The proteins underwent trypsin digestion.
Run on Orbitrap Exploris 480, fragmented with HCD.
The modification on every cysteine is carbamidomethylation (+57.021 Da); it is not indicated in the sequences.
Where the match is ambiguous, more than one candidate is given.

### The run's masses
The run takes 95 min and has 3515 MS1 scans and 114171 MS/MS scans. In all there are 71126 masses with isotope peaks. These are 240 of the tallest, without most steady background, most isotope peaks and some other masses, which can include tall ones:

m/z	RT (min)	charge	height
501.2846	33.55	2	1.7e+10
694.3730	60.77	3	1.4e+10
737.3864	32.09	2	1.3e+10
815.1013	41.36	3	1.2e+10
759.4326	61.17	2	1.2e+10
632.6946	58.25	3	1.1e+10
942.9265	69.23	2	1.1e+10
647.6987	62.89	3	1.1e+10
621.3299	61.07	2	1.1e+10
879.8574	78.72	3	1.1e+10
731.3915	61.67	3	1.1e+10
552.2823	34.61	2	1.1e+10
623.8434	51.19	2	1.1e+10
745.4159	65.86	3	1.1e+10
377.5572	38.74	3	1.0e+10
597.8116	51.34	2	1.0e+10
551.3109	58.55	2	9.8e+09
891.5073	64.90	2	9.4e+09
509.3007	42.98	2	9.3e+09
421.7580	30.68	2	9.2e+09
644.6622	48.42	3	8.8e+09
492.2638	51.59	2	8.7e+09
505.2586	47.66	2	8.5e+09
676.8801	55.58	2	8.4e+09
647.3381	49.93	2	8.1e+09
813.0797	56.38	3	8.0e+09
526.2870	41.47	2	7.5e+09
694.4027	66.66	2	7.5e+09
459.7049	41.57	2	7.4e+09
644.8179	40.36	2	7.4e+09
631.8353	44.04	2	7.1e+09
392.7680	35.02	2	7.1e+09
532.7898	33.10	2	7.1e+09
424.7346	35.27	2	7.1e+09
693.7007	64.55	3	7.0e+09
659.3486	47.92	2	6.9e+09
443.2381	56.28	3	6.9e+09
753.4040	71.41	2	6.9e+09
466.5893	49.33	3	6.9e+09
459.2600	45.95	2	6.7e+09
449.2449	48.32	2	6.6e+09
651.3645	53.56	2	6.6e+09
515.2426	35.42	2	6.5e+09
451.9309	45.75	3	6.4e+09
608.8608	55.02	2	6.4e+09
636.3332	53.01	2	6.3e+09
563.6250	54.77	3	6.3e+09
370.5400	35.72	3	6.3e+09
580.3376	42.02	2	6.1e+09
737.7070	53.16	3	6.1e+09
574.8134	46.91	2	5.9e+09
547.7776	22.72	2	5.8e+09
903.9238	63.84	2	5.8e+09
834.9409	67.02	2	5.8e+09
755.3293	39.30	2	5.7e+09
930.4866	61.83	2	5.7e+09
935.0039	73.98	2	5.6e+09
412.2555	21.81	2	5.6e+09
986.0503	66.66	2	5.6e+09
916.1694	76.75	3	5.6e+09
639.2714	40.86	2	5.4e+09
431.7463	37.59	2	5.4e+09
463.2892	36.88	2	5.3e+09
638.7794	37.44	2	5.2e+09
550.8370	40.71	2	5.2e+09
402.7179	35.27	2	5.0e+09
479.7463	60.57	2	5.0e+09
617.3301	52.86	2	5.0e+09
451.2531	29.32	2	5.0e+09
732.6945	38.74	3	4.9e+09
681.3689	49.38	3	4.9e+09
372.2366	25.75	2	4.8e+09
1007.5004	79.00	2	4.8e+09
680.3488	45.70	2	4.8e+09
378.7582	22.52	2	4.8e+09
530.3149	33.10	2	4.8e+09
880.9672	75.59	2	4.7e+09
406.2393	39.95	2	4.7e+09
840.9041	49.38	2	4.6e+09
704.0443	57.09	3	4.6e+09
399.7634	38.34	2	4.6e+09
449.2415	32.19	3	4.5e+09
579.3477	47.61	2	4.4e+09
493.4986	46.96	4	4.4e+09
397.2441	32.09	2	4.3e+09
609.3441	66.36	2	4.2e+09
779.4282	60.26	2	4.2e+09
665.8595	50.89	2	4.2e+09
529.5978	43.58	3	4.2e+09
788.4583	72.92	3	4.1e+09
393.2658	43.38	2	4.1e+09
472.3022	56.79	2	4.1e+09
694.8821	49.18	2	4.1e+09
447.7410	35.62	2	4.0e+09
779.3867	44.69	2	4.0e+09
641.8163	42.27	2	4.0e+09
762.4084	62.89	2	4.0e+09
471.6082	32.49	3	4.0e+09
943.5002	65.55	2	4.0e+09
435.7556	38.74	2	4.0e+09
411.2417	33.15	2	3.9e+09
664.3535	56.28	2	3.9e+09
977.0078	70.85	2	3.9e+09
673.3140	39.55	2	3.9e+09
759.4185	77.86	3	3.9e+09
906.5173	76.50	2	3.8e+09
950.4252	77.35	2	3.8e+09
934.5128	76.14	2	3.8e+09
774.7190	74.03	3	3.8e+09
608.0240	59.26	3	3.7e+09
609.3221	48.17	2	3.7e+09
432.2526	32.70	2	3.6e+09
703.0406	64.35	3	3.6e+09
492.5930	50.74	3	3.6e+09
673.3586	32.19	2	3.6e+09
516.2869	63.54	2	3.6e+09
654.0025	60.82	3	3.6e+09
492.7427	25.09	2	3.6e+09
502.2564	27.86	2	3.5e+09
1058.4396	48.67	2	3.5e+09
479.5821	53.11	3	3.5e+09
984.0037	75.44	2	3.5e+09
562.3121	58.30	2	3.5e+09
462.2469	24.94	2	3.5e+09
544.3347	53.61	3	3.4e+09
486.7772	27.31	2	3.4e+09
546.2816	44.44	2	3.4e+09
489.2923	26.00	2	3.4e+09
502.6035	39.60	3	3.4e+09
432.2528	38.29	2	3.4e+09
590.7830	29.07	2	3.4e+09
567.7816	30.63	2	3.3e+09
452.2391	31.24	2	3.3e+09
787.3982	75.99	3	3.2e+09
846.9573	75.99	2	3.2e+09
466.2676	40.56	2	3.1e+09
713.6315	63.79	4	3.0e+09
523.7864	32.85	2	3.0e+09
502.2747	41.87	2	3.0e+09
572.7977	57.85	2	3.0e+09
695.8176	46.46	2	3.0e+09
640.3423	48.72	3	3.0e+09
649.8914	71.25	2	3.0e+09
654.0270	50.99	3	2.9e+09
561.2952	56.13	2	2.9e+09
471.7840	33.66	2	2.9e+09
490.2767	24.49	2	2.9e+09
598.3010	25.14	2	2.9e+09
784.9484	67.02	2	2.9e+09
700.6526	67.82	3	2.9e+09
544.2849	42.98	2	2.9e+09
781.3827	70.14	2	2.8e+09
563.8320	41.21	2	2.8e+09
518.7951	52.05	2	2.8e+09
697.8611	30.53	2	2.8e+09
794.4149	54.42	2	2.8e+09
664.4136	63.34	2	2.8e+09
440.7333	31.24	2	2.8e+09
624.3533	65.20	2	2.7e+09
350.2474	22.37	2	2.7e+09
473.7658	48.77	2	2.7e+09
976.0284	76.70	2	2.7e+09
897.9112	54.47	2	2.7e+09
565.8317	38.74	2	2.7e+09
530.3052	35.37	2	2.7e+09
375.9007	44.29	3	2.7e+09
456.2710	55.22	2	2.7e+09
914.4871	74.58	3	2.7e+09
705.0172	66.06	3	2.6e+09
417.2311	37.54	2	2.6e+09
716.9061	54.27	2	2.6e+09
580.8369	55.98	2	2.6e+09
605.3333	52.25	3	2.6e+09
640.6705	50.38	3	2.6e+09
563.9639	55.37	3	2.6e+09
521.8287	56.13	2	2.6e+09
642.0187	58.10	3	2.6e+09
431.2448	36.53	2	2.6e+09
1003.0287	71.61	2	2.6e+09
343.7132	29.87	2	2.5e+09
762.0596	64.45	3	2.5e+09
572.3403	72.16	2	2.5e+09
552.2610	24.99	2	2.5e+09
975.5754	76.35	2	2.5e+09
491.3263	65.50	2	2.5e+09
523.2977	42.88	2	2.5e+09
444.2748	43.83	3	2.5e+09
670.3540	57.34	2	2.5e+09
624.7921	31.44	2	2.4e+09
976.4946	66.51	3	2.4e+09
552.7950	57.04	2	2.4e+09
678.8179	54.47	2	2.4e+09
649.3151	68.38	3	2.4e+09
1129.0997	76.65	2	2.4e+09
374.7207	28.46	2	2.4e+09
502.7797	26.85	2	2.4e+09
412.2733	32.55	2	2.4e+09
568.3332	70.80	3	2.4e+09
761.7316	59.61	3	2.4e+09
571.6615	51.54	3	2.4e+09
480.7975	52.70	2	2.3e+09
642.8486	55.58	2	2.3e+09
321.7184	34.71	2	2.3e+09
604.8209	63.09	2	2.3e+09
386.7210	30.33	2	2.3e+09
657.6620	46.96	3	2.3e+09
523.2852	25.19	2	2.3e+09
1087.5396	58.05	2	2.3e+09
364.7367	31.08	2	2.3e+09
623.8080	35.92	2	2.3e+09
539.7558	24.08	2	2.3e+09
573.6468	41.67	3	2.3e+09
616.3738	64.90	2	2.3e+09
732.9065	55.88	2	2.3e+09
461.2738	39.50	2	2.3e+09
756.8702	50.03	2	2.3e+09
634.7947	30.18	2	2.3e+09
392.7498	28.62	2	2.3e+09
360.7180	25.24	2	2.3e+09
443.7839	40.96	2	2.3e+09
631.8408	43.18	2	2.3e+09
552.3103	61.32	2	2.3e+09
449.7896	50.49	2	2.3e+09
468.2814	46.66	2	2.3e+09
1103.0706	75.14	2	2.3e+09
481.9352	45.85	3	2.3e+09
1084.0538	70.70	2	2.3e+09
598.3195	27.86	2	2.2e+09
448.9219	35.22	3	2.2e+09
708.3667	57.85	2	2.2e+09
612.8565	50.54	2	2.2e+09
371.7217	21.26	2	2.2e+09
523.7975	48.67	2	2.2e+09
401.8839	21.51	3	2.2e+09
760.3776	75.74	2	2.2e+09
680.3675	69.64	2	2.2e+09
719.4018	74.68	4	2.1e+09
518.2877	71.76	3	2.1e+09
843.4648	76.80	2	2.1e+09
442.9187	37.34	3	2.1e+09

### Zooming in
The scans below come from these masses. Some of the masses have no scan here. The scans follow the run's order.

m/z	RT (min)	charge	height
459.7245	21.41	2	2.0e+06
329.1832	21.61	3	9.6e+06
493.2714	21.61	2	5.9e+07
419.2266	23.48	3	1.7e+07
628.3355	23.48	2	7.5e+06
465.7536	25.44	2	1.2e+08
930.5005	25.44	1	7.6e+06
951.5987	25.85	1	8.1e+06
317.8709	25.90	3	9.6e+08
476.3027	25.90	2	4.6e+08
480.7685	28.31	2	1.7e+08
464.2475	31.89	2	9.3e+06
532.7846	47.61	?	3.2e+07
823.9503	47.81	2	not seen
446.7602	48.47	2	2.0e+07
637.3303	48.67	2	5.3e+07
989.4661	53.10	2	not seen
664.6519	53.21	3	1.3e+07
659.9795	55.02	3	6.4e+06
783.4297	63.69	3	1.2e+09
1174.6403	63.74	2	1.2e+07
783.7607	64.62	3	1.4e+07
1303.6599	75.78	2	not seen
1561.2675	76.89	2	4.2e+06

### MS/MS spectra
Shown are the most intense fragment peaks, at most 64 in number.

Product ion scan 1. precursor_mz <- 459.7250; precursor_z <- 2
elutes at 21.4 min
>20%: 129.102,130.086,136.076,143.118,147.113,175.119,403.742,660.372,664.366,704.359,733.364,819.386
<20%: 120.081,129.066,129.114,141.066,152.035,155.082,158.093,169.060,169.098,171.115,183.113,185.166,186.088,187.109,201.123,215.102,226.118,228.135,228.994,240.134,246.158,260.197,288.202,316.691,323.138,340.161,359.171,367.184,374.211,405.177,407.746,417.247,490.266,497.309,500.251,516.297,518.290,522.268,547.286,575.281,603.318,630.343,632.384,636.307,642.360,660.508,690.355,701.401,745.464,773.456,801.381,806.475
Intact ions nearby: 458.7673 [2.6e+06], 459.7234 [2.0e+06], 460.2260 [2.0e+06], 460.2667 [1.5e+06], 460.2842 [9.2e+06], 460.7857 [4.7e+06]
Candidates, best first:
- GQPNFEAR: leaning
Peaks accounted for: 175.119 = y1 | 246.158 = y2 | 522.268 = y4 | 636.307 = y5 | 733.364 = y6 | 367.184 = y6²⁺ | 186.088 = b2 | 169.060 = b2-NH3 | 158.093 = a2 | 120.081 = imm. F | 129.114 = imm. R

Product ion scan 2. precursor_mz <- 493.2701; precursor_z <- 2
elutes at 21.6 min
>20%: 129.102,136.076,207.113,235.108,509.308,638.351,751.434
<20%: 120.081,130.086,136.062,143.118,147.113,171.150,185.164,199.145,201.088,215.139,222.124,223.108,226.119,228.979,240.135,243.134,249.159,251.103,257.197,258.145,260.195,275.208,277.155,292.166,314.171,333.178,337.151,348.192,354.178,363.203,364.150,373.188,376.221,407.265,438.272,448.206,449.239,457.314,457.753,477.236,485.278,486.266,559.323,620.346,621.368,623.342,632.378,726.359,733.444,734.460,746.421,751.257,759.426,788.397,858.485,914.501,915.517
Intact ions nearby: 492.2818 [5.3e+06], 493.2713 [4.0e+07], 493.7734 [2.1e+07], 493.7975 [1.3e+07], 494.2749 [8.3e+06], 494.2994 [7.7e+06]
Candidates, best first:
- AYLEAYKK: confident
Peaks accounted for: 147.113 = y1 | 275.208 = y2 | 438.272 = y3 | 509.308 = y4 | 638.351 = y5 | 751.434 = y6 | 376.221 = y6²⁺ | 914.501 = y7 | 457.753 = y7²⁺ | 235.108 = b2 | 348.192 = b3 | 477.236 = b4 | 129.102 = y1-H2O | 130.086 = y1-NH3 | 257.197 = y2-H2O | 620.346 = y5-H2O | 449.239 = y7-NH3²⁺ | 207.113 = a2 | 201.088 = int(EA) | 215.139 = int(LE-CO) | 243.134 = int(LE) | 249.159 = int(YL-CO) | 277.155 = int(YL) | 292.166 = int(YK) | 314.171 = int(LEA) | 363.203 = int(AYK) | 364.150 = int(EAY) | 136.076 = imm. Y

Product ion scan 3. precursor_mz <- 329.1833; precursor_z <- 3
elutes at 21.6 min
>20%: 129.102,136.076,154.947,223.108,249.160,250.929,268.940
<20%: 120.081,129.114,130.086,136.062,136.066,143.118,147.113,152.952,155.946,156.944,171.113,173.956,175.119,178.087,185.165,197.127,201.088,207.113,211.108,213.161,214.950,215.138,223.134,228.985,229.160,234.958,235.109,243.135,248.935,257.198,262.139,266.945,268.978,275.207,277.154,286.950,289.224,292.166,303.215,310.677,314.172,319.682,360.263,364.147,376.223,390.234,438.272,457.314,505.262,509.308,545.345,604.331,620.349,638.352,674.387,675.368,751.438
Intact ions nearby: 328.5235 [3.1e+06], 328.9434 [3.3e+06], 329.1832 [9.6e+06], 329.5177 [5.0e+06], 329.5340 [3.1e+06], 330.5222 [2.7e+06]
Same neutral mass as scan 2, at another charge and at about the same time. Recurring here: scan 2's b2, y1, y2, y3, y4, y5, y6 and y6²⁺.
Candidates, best first:
- AYLEAYKK: confident
Peaks accounted for: 147.113 = y1 | 275.207 = y2 | 438.272 = y3 | 509.308 = y4 | 638.352 = y5 | 319.682 = y5²⁺ | 751.438 = y6 | 376.223 = y6²⁺ | 235.109 = b2 | 129.102 = y1-H2O | 130.086 = y1-NH3 | 257.198 = y2-H2O | 620.349 = y5-H2O | 310.677 = y5-H2O²⁺ | 207.113 = a2 | 314.172 = int(LEA) | 136.076 = imm. Y

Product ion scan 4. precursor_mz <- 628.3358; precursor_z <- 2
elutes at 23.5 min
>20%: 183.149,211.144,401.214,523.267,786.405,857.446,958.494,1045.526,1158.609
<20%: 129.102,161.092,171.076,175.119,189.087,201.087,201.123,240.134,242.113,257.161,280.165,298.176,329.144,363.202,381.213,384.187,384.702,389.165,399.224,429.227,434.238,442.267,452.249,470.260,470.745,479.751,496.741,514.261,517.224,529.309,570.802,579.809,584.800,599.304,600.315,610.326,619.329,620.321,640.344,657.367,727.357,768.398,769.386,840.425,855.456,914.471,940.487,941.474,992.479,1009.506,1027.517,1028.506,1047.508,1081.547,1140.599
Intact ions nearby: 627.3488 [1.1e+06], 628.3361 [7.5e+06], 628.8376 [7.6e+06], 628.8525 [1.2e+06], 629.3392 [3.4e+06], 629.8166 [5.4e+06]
Candidates, best first:
- PLSTAEQKPER: confident
Peaks accounted for: 175.119 = y1 | 401.214 = y3 | 529.309 = y4 | 657.367 = y5 | 786.405 = y6 | 857.446 = y7 | 429.227 = y7²⁺ | 958.494 = y8 | 479.751 = y8²⁺ | 1045.526 = y9 | 523.267 = y9²⁺ | 1158.609 = y10 | 579.809 = y10²⁺ | 211.144 = b2 | 298.176 = b3 | 399.224 = b4 | 470.260 = b5 | 599.304 = b6 | 727.357 = b7 | 855.456 = b8 | 1081.547 = b10 | 384.187 = y3-NH3 | 640.344 = y5-NH3 | 768.398 = y6-H2O | 769.386 = y6-NH3 | 384.702 = y6-H2O²⁺ | 840.425 = y7-NH3 | 940.487 = y8-H2O | 941.474 = y8-NH3 | 470.745 = y8-H2O²⁺ | 1027.517 = y9-H2O | 1028.506 = y9-NH3 | 514.261 = y9-H2O²⁺ | 1140.599 = y10-H2O | 570.802 = y10-H2O²⁺ | 280.165 = b3-H2O | 381.213 = b4-H2O | 452.249 = b5-H2O | 183.149 = a2 | 442.267 = a5 | 619.329 = prec-H2O²⁺ | 161.092 = int(ST-CO) | 171.076 = int(ST-H2O) | 189.087 = int(ST) | 201.087 = int(AE) | 201.123 = int(LS) | 257.161 = int(QK) | 329.144 = int(AEQ) | 389.165 = int(STAE)

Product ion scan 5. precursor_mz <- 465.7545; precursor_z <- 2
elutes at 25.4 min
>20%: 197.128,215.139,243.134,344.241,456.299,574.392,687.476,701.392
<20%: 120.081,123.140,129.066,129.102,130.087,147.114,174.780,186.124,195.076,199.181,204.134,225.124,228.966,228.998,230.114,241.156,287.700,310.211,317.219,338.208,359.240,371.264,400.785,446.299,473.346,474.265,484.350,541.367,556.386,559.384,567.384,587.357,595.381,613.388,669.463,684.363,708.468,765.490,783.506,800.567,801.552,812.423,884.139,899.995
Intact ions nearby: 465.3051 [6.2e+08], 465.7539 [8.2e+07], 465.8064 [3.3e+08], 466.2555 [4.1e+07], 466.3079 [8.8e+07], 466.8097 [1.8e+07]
Candidates, best first:
- TQNIDALR: fairly confident
Peaks accounted for: 359.240 = y3 | 474.265 = y4 | 587.357 = y5 | 701.392 = y6 | 230.114 = b2 | 684.363 = y6-NH3 | 812.423 = y7-NH3

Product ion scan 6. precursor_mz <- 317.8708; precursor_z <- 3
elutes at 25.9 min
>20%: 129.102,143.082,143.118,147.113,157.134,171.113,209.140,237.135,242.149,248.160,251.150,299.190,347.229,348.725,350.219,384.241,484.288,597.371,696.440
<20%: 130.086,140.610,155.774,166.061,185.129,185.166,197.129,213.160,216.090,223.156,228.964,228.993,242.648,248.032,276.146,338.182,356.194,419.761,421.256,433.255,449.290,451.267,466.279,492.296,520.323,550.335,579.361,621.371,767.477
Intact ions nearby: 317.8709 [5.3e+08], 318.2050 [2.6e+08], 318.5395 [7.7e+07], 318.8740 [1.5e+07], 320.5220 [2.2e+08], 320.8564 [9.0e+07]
Candidates, best first:
- IAAVLHVTK: confident
Peaks accounted for: 147.113 = y1 | 248.160 = y2 | 347.229 = y3 | 484.288 = y4 | 242.648 = y4²⁺ | 597.371 = y5 | 299.190 = y5²⁺ | 696.440 = y6 | 348.725 = y6²⁺ | 767.477 = y7 | 384.241 = y7²⁺ | 419.761 = y8²⁺ | 185.129 = b2 | 129.102 = y1-H2O | 130.086 = y1-NH3 | 466.279 = y4-H2O | 579.361 = y5-H2O | 157.134 = a2 | 143.082 = int(AA) | 143.118 = int(AV-CO) | 171.113 = int(AV) | 185.166 = int(VL-CO) | 209.140 = int(HV-CO) | 213.160 = int(VL) | 223.156 = int(LH-CO) | 237.135 = int(HV) | 242.149 = int(AAV) | 251.150 = int(LH) | 338.182 = int(HVT) | 350.219 = int(VLH) | 421.256 = int(AVLH) | 449.290 = int(VLHV) | 451.267 = int(LHVT)

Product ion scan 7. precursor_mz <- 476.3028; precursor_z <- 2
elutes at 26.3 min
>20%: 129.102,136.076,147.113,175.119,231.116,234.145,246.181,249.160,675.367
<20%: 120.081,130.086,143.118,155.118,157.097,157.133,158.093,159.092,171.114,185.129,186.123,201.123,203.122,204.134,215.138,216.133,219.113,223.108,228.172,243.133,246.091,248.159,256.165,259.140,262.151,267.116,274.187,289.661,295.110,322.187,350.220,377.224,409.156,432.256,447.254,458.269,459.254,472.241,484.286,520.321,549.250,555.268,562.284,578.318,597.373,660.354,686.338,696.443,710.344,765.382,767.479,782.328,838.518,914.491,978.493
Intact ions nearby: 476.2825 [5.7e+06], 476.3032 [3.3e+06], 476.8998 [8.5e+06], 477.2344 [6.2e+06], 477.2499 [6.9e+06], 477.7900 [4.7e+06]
Same neutral mass as scan 6, at another charge and at about the same time. The peaks in common include scan 6's b2, y1, y2, y4, y5, y6 and y7.
Candidates, best first:
- IAAVLHVTK: confident
Peaks accounted for: 147.113 = y1 | 248.159 = y2 | 484.286 = y4 | 597.373 = y5 | 696.443 = y6 | 767.479 = y7 | 838.518 = y8 | 185.129 = b2 | 256.165 = b3 | 129.102 = y1-H2O | 130.086 = y1-NH3 | 157.133 = a2 | 228.172 = a3

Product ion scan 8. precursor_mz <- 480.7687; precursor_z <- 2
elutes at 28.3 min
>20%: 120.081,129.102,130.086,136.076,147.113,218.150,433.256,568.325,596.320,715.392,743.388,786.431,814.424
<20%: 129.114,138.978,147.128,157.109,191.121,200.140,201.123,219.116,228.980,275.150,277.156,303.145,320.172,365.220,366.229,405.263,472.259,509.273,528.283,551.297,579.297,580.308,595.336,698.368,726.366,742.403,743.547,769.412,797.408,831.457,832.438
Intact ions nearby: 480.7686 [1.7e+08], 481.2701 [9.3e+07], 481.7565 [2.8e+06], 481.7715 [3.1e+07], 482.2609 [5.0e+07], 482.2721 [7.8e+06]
Candidates, best first:
- RYLYFAK: confident
Peaks accounted for: 147.113 = y1 | 218.150 = y2 | 365.220 = y3 | 528.283 = y4 | 320.172 = b2 | 433.256 = b3 | 596.320 = b4 | 743.388 = b5 | 814.424 = b6 | 129.102 = y1-H2O | 130.086 = y1-NH3 | 200.140 = y2-H2O | 201.123 = y2-NH3 | 303.145 = b2-NH3 | 579.297 = b4-NH3 | 726.366 = b5-NH3 | 129.114 = a1 | 405.263 = a3 | 568.325 = a4 | 715.392 = a5 | 786.431 = a6 | 472.259 = prec-NH3²⁺ | 277.156 = int(YL) | 120.081 = imm. F | 136.076 = imm. Y

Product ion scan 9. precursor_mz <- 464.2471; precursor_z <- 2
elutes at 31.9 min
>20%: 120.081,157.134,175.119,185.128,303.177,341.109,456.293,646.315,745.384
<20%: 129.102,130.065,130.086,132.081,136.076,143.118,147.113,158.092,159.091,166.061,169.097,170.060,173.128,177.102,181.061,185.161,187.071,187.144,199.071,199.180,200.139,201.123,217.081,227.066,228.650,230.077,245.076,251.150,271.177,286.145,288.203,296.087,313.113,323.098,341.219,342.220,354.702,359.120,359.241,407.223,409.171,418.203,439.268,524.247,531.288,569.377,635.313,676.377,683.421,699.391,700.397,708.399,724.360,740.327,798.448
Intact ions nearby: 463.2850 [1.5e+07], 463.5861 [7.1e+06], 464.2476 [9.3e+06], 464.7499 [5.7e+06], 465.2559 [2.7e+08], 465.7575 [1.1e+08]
Candidates, best first:
- EDNIPAIR: confident
Peaks accounted for: 175.119 = y1 | 288.203 = y2 | 359.241 = y3 | 456.293 = y4 | 228.650 = y4²⁺ | 569.377 = y5 | 683.421 = y6 | 798.448 = y7 | 245.076 = b2 | 359.120 = b3 | 158.092 = y1-NH3 | 271.177 = y2-NH3 | 439.268 = y4-NH3 | 227.066 = b2-H2O | 341.109 = b3-H2O | 217.081 = a2

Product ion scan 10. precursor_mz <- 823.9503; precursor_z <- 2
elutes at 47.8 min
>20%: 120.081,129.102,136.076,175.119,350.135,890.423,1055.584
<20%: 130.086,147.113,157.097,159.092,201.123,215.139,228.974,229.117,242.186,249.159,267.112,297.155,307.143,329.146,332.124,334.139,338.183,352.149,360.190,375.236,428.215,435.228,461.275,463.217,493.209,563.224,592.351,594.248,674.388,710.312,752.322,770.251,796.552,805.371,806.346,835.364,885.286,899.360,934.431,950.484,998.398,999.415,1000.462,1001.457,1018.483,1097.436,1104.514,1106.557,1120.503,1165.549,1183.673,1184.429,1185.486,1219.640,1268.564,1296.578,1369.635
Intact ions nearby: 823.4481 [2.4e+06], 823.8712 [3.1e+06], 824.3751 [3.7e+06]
Candidates, best first: not identified

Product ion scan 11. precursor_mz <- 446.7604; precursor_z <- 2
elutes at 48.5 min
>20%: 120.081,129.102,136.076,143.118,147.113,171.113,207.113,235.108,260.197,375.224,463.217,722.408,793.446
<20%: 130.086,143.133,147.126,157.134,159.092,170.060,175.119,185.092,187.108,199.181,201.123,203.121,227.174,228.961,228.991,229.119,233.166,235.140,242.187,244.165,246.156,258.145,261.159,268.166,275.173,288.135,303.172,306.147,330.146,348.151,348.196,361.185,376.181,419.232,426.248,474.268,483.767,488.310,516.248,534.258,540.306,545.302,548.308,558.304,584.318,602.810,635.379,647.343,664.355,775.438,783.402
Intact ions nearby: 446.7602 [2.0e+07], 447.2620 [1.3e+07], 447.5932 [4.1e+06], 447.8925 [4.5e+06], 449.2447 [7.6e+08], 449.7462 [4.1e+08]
Candidates, best first:
- IGSFVEIK: leaning
Peaks accounted for: 147.113 = y1 | 260.197 = y2 | 488.310 = y4 | 635.379 = y5 | 722.408 = y6 | 171.113 = b2 | 258.145 = b3 | 129.102 = y1-H2O | 130.086 = y1-NH3 | 242.187 = y2-H2O | 143.118 = a2 | 201.123 = int(VE-CO) | 207.113 = int(SF-CO) | 229.119 = int(VE) | 235.108 = int(SF) | 463.217 = int(SFVE) | 120.081 = imm. F

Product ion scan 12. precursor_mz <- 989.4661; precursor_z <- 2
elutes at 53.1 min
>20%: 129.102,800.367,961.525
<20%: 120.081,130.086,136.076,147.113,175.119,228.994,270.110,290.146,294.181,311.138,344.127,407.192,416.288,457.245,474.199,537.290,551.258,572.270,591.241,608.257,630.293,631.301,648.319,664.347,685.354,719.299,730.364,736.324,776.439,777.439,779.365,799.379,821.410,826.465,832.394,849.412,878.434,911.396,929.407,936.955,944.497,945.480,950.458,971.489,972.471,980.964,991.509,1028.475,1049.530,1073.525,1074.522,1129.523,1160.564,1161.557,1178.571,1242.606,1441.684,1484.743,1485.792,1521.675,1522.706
Candidates, best first:
- KYDSNQITVEPMDYFK: confident
Peaks accounted for: 147.113 = y1 | 294.181 = y2 | 457.245 = y3 | 572.270 = y4 | 800.367 = y6 | 929.407 = y7 | 1028.475 = y8 | 1129.523 = y9 | 1242.606 = y10 | 407.192 = b3 | 736.324 = b6 | 849.412 = b7 | 950.458 = b8 | 1049.530 = b9 | 1178.571 = b10 | 1521.675 = b13 | 129.102 = y1-H2O | 130.086 = y1-NH3 | 911.396 = y7-H2O | 591.241 = b5-NH3 | 719.299 = b6-NH3 | 1160.564 = b10-H2O | 821.410 = a7 | 980.964 = prec-NH3²⁺ | 344.127 = int(PMD) | 120.081 = imm. F | 136.076 = imm. Y

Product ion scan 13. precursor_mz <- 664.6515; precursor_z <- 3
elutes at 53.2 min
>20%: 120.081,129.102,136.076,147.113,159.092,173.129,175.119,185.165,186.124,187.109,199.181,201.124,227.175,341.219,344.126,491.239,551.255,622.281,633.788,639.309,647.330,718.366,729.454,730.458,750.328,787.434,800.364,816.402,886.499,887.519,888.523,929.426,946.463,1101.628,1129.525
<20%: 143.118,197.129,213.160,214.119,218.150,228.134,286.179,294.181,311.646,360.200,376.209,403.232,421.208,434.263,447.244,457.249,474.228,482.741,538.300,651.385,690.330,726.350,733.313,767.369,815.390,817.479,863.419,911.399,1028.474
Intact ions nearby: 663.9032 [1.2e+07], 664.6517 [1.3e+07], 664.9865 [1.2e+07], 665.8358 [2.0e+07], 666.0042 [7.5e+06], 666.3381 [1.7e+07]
Candidates, best first: no reliable match

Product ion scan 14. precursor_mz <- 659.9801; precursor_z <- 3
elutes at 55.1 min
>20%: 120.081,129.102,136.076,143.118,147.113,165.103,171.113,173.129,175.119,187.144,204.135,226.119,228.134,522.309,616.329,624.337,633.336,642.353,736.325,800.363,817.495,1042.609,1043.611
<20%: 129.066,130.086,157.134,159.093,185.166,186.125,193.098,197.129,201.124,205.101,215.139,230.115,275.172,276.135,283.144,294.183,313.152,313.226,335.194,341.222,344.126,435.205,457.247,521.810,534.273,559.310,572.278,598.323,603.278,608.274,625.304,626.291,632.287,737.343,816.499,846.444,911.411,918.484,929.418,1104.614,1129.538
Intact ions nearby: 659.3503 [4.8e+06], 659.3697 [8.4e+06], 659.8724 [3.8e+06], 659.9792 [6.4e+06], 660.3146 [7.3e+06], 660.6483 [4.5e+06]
The same neutral mass as scan 12, at another charge, but 2 min later. Recurring here: that scan's b6, y1, y2, y3, y4, y6, y7 and y9.
Candidates, best first:
- KYDSNQITVEPMDYFK: confident
Peaks accounted for: 147.113 = y1 | 294.183 = y2 | 457.247 = y3 | 572.278 = y4 | 800.363 = y6 | 929.418 = y7 | 1129.538 = y9 | 608.274 = b5 | 736.325 = b6 | 129.102 = y1-H2O | 130.086 = y1-NH3 | 911.411 = y7-H2O | 120.081 = imm. F | 136.076 = imm. Y

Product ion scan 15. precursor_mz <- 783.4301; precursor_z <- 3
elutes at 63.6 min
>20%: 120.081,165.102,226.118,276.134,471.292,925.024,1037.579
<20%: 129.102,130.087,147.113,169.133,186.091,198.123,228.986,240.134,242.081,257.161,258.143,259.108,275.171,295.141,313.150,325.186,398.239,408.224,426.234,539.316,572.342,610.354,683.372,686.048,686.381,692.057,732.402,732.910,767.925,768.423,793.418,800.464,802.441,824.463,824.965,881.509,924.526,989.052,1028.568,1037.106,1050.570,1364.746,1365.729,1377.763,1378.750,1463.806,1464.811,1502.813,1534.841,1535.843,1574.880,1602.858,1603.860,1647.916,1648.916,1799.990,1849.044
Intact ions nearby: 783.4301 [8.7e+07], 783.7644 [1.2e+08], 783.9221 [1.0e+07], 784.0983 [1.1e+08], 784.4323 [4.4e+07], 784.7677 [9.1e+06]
Candidates, best first:
- FQPQSILAVASRPYAFTPVQK: confident
Peaks accounted for: 147.113 = y1 | 275.171 = y2 | 471.292 = y4 | 572.342 = y5 | 1050.570 = y9 | 1364.746 = y12 | 1463.806 = y13 | 732.402 = y13²⁺ | 1534.841 = y14 | 767.925 = y14²⁺ | 1647.916 = y15 | 824.463 = y15²⁺ | 924.526 = y17²⁺ | 276.134 = b2 | 1037.579 = b19²⁺ | 129.102 = y1-H2O | 130.087 = y1-NH3 | 257.161 = y2-H2O | 258.143 = y2-NH3 | 259.108 = b2-NH3 | 1377.763 = b13-H2O | 1378.750 = b13-NH3 | 1028.568 = b19-H2O²⁺ | 198.123 = int(QP-CO) | 226.118 = int(QP) | 295.141 = int(PQS-H2O) | 313.150 = int(PQS) | 325.186 = int(PVQ) | 426.234 = int(PQSI) | 539.316 = int(PQSIL) | 610.354 = int(PQSILA) | 120.081 = imm. F | 732.910 = y13²⁺ iso1 | 1464.811 = y13 iso1 | 1535.843 = y14 iso1 | 1648.916 = y15 iso1

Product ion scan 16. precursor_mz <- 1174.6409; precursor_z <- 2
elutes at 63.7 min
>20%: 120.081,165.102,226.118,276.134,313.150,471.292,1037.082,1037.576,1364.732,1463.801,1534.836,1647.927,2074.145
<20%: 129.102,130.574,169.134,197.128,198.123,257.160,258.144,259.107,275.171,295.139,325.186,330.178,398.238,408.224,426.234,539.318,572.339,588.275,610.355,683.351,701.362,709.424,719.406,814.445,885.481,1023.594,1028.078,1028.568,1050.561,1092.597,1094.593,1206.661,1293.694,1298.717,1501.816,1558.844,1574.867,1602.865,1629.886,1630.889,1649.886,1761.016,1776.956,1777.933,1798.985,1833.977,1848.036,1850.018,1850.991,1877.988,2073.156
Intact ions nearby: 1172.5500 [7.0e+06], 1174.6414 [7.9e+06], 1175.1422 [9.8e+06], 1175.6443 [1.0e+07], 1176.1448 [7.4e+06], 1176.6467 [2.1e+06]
Same neutral mass as scan 15, in a different charge state and at about the same time. Shared peaks include scan 15's y2, y4, y5, y9, y12, y13, y14 and y15.
Candidates, best first:
- FQPQSILAVASRPYAFTPVQK: confident
Peaks accounted for: 275.171 = y2 | 471.292 = y4 | 572.339 = y5 | 719.406 = y6 | 1050.561 = y9 | 1206.661 = y10 | 1293.694 = y11 | 1364.732 = y12 | 1463.801 = y13 | 1534.836 = y14 | 1647.927 = y15 | 1761.016 = y16 | 1848.036 = y17 | 2073.156 = y19 | 1037.082 = y19²⁺ | 276.134 = b2 | 588.275 = b5 | 701.362 = b6 | 814.445 = b7 | 885.481 = b8 | 1298.717 = b12 | 1558.844 = b14 | 1629.886 = b15 | 1776.956 = b16 | 1877.988 = b17 | 129.102 = y1-H2O | 257.160 = y2-H2O | 258.144 = y2-NH3 | 1630.889 = y15-NH3 | 1028.078 = y19-H2O²⁺ | 259.107 = b2-NH3 | 683.351 = b6-H2O | 169.134 = int(PV-CO) | 197.128 = int(PV) | 198.123 = int(QP-CO) | 226.118 = int(QP) | 295.139 = int(PQS-H2O) | 313.150 = int(PQS) | 325.186 = int(PVQ) | 426.234 = int(PQSI) | 539.318 = int(PQSIL) | 610.355 = int(PQSILA) | 120.081 = imm. F | 1037.576 = y19²⁺ iso1 | 2074.145 = y19 iso1

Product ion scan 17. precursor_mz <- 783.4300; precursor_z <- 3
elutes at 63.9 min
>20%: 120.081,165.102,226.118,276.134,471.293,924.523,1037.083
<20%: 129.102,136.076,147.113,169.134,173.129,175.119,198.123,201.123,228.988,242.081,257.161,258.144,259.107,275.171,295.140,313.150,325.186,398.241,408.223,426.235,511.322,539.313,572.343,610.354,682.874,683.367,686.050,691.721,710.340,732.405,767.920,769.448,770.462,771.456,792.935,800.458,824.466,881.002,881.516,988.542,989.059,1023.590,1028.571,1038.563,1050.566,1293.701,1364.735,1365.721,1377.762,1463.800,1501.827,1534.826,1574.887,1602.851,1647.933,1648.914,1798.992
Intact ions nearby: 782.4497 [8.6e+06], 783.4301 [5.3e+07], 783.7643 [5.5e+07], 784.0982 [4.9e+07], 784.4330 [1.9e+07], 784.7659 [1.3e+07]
The same precursor as scan 15 and at about the same time. Recurring here: scan 15's y12, y13, y13²⁺, y14, y14²⁺, y15, y15²⁺ and y17²⁺.
Candidates, best first:
- FQPQSILAVASRPYAFTPVQK: confident
Peaks accounted for: 147.113 = y1 | 275.171 = y2 | 471.293 = y4 | 572.343 = y5 | 1050.566 = y9 | 1293.701 = y11 | 1364.735 = y12 | 682.874 = y12²⁺ | 1463.800 = y13 | 732.405 = y13²⁺ | 1534.826 = y14 | 767.920 = y14²⁺ | 1647.933 = y15 | 824.466 = y15²⁺ | 881.002 = y16²⁺ | 924.523 = y17²⁺ | 988.542 = y18²⁺ | 1037.083 = y19²⁺ | 691.721 = y19³⁺ | 276.134 = b2 | 129.102 = y1-H2O | 257.161 = y2-H2O | 258.144 = y2-NH3 | 259.107 = b2-NH3 | 1038.563 = b10-NH3 | 1377.762 = b13-H2O | 1028.571 = b19-H2O²⁺ | 173.129 = int(SI-CO) | 198.123 = int(QP-CO) | 201.123 = int(SI) | 226.118 = int(QP) | 295.140 = int(PQS-H2O) | 313.150 = int(PQS) | 325.186 = int(PVQ) | 426.235 = int(PQSI) | 610.354 = int(PQSILA) | 120.081 = imm. F | 136.076 = imm. Y

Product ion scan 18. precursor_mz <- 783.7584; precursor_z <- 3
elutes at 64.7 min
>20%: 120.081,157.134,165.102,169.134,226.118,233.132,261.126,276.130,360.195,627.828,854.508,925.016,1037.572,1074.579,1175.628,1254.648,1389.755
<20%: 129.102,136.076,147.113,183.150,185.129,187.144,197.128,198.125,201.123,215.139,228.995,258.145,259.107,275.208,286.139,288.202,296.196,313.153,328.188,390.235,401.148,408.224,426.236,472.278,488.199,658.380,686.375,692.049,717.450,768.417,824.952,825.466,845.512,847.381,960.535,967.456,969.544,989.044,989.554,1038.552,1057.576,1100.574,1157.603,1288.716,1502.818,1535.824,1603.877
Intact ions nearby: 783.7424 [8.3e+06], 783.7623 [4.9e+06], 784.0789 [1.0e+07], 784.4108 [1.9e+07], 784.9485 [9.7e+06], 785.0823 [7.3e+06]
Relative to scan 15, the neutral mass is about 0.98 Da heavier. Recurring here: scan 15's b19²⁺ and y1. Moved by the same mass, divided by the ion's charge: that scan's y4 to 472.278, y14 to 1535.824, y14²⁺ to 768.417, y15²⁺ to 824.952, y17²⁺ to 925.016.
Candidates, best first:
- FQPQSILAVASRPYAFTPVQ[Deamidated]K: fairly confident
Peaks accounted for: 147.113 = y1 | 472.278 = y4 | 1535.824 = y14 | 768.417 = y14²⁺ | 824.952 = y15²⁺ | 925.016 = y17²⁺ | 989.044 = y18²⁺ | 692.049 = y19³⁺ | 1037.572 = b19²⁺ | 129.102 = y1-H2O | 258.145 = y2-H2O | 259.107 = b2-NH3 | 313.153 = int(PQS) | 426.236 = int(PQSI) | 120.081 = imm. F | 136.076 = imm. Y | 989.554 = y18²⁺ iso1

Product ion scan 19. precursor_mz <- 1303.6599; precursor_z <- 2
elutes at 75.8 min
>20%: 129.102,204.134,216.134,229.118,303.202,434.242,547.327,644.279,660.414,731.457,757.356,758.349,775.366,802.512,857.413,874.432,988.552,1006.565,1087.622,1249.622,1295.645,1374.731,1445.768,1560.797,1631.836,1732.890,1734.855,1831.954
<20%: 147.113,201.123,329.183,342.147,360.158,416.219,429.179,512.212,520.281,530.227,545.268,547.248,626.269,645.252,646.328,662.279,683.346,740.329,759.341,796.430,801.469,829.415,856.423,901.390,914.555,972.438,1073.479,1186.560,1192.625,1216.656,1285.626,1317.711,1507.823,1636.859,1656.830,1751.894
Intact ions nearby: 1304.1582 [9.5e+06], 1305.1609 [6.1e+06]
Candidates, best first: none found

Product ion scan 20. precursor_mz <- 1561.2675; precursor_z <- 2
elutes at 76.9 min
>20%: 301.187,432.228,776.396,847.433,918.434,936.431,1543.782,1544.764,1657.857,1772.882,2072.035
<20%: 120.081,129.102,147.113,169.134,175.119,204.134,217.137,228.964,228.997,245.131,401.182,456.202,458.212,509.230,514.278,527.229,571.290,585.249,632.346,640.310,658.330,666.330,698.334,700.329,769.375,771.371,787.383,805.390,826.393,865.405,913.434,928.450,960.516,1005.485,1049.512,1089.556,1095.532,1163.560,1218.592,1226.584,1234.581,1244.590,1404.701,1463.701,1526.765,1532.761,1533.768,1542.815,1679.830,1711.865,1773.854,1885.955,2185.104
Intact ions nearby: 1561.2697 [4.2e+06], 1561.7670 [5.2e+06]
Candidates, best first:
- LMFSGPMTAIGEIDLPTQEEIAGSSIMPGK isolated at M+1: confident
Peaks accounted for: 147.113 = y1 | 204.134 = y2 | 301.187 = y3 | 432.228 = y4 | 632.346 = y6 | 776.396 = y8 | 847.433 = y9 | 960.516 = y10 | 1089.556 = y11 | 1218.592 = y12 | 1544.764 = y15 | 1657.857 = y16 | 1772.882 = y17 | 1885.955 = y18 | 2072.035 = y20 | 2185.104 = y21 | 245.131 = b2 | 865.405 = b8 | 936.431 = b9 | 1049.512 = b10 | 1463.701 = b14 | 129.102 = y1-H2O | 1526.765 = y15-H2O | 918.434 = b9-H2O | 217.137 = a2 | 401.182 = int(PMTA) | 571.290 = int(PMTAIG) | 585.249 = int(PTQEE) | 698.334 = int(PTQEEI) | 120.081 = imm. F

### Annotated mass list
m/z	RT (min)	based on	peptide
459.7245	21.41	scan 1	GQPNFEAR (uncertain)
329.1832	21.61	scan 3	AYLEAYKK
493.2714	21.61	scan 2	AYLEAYKK
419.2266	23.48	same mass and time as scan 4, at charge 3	PLSTAEQKPER
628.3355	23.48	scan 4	PLSTAEQKPER
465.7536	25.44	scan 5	TQNIDALR
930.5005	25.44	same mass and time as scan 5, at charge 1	TQNIDALR
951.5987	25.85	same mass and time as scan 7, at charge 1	IAAVLHVTK
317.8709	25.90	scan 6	IAAVLHVTK
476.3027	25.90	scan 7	IAAVLHVTK
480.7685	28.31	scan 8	RYLYFAK
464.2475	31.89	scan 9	EDNIPAIR
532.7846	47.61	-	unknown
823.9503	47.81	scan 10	unknown
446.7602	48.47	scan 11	IGSFVEIK (uncertain)
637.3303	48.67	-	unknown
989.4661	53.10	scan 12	KYDSNQITVEPMDYFK
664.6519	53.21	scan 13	unknown
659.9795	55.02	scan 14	KYDSNQITVEPMDYFK
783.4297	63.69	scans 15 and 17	FQPQSILAVASRPYAFTPVQK
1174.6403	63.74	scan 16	FQPQSILAVASRPYAFTPVQK
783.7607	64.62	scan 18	FQPQSILAVASRPYAFTPVQ[Deamidated]K
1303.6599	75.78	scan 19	unknown
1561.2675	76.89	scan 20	LMFSGPMTAIGEIDLPTQEEIAGSSIMPGK isolated at M+1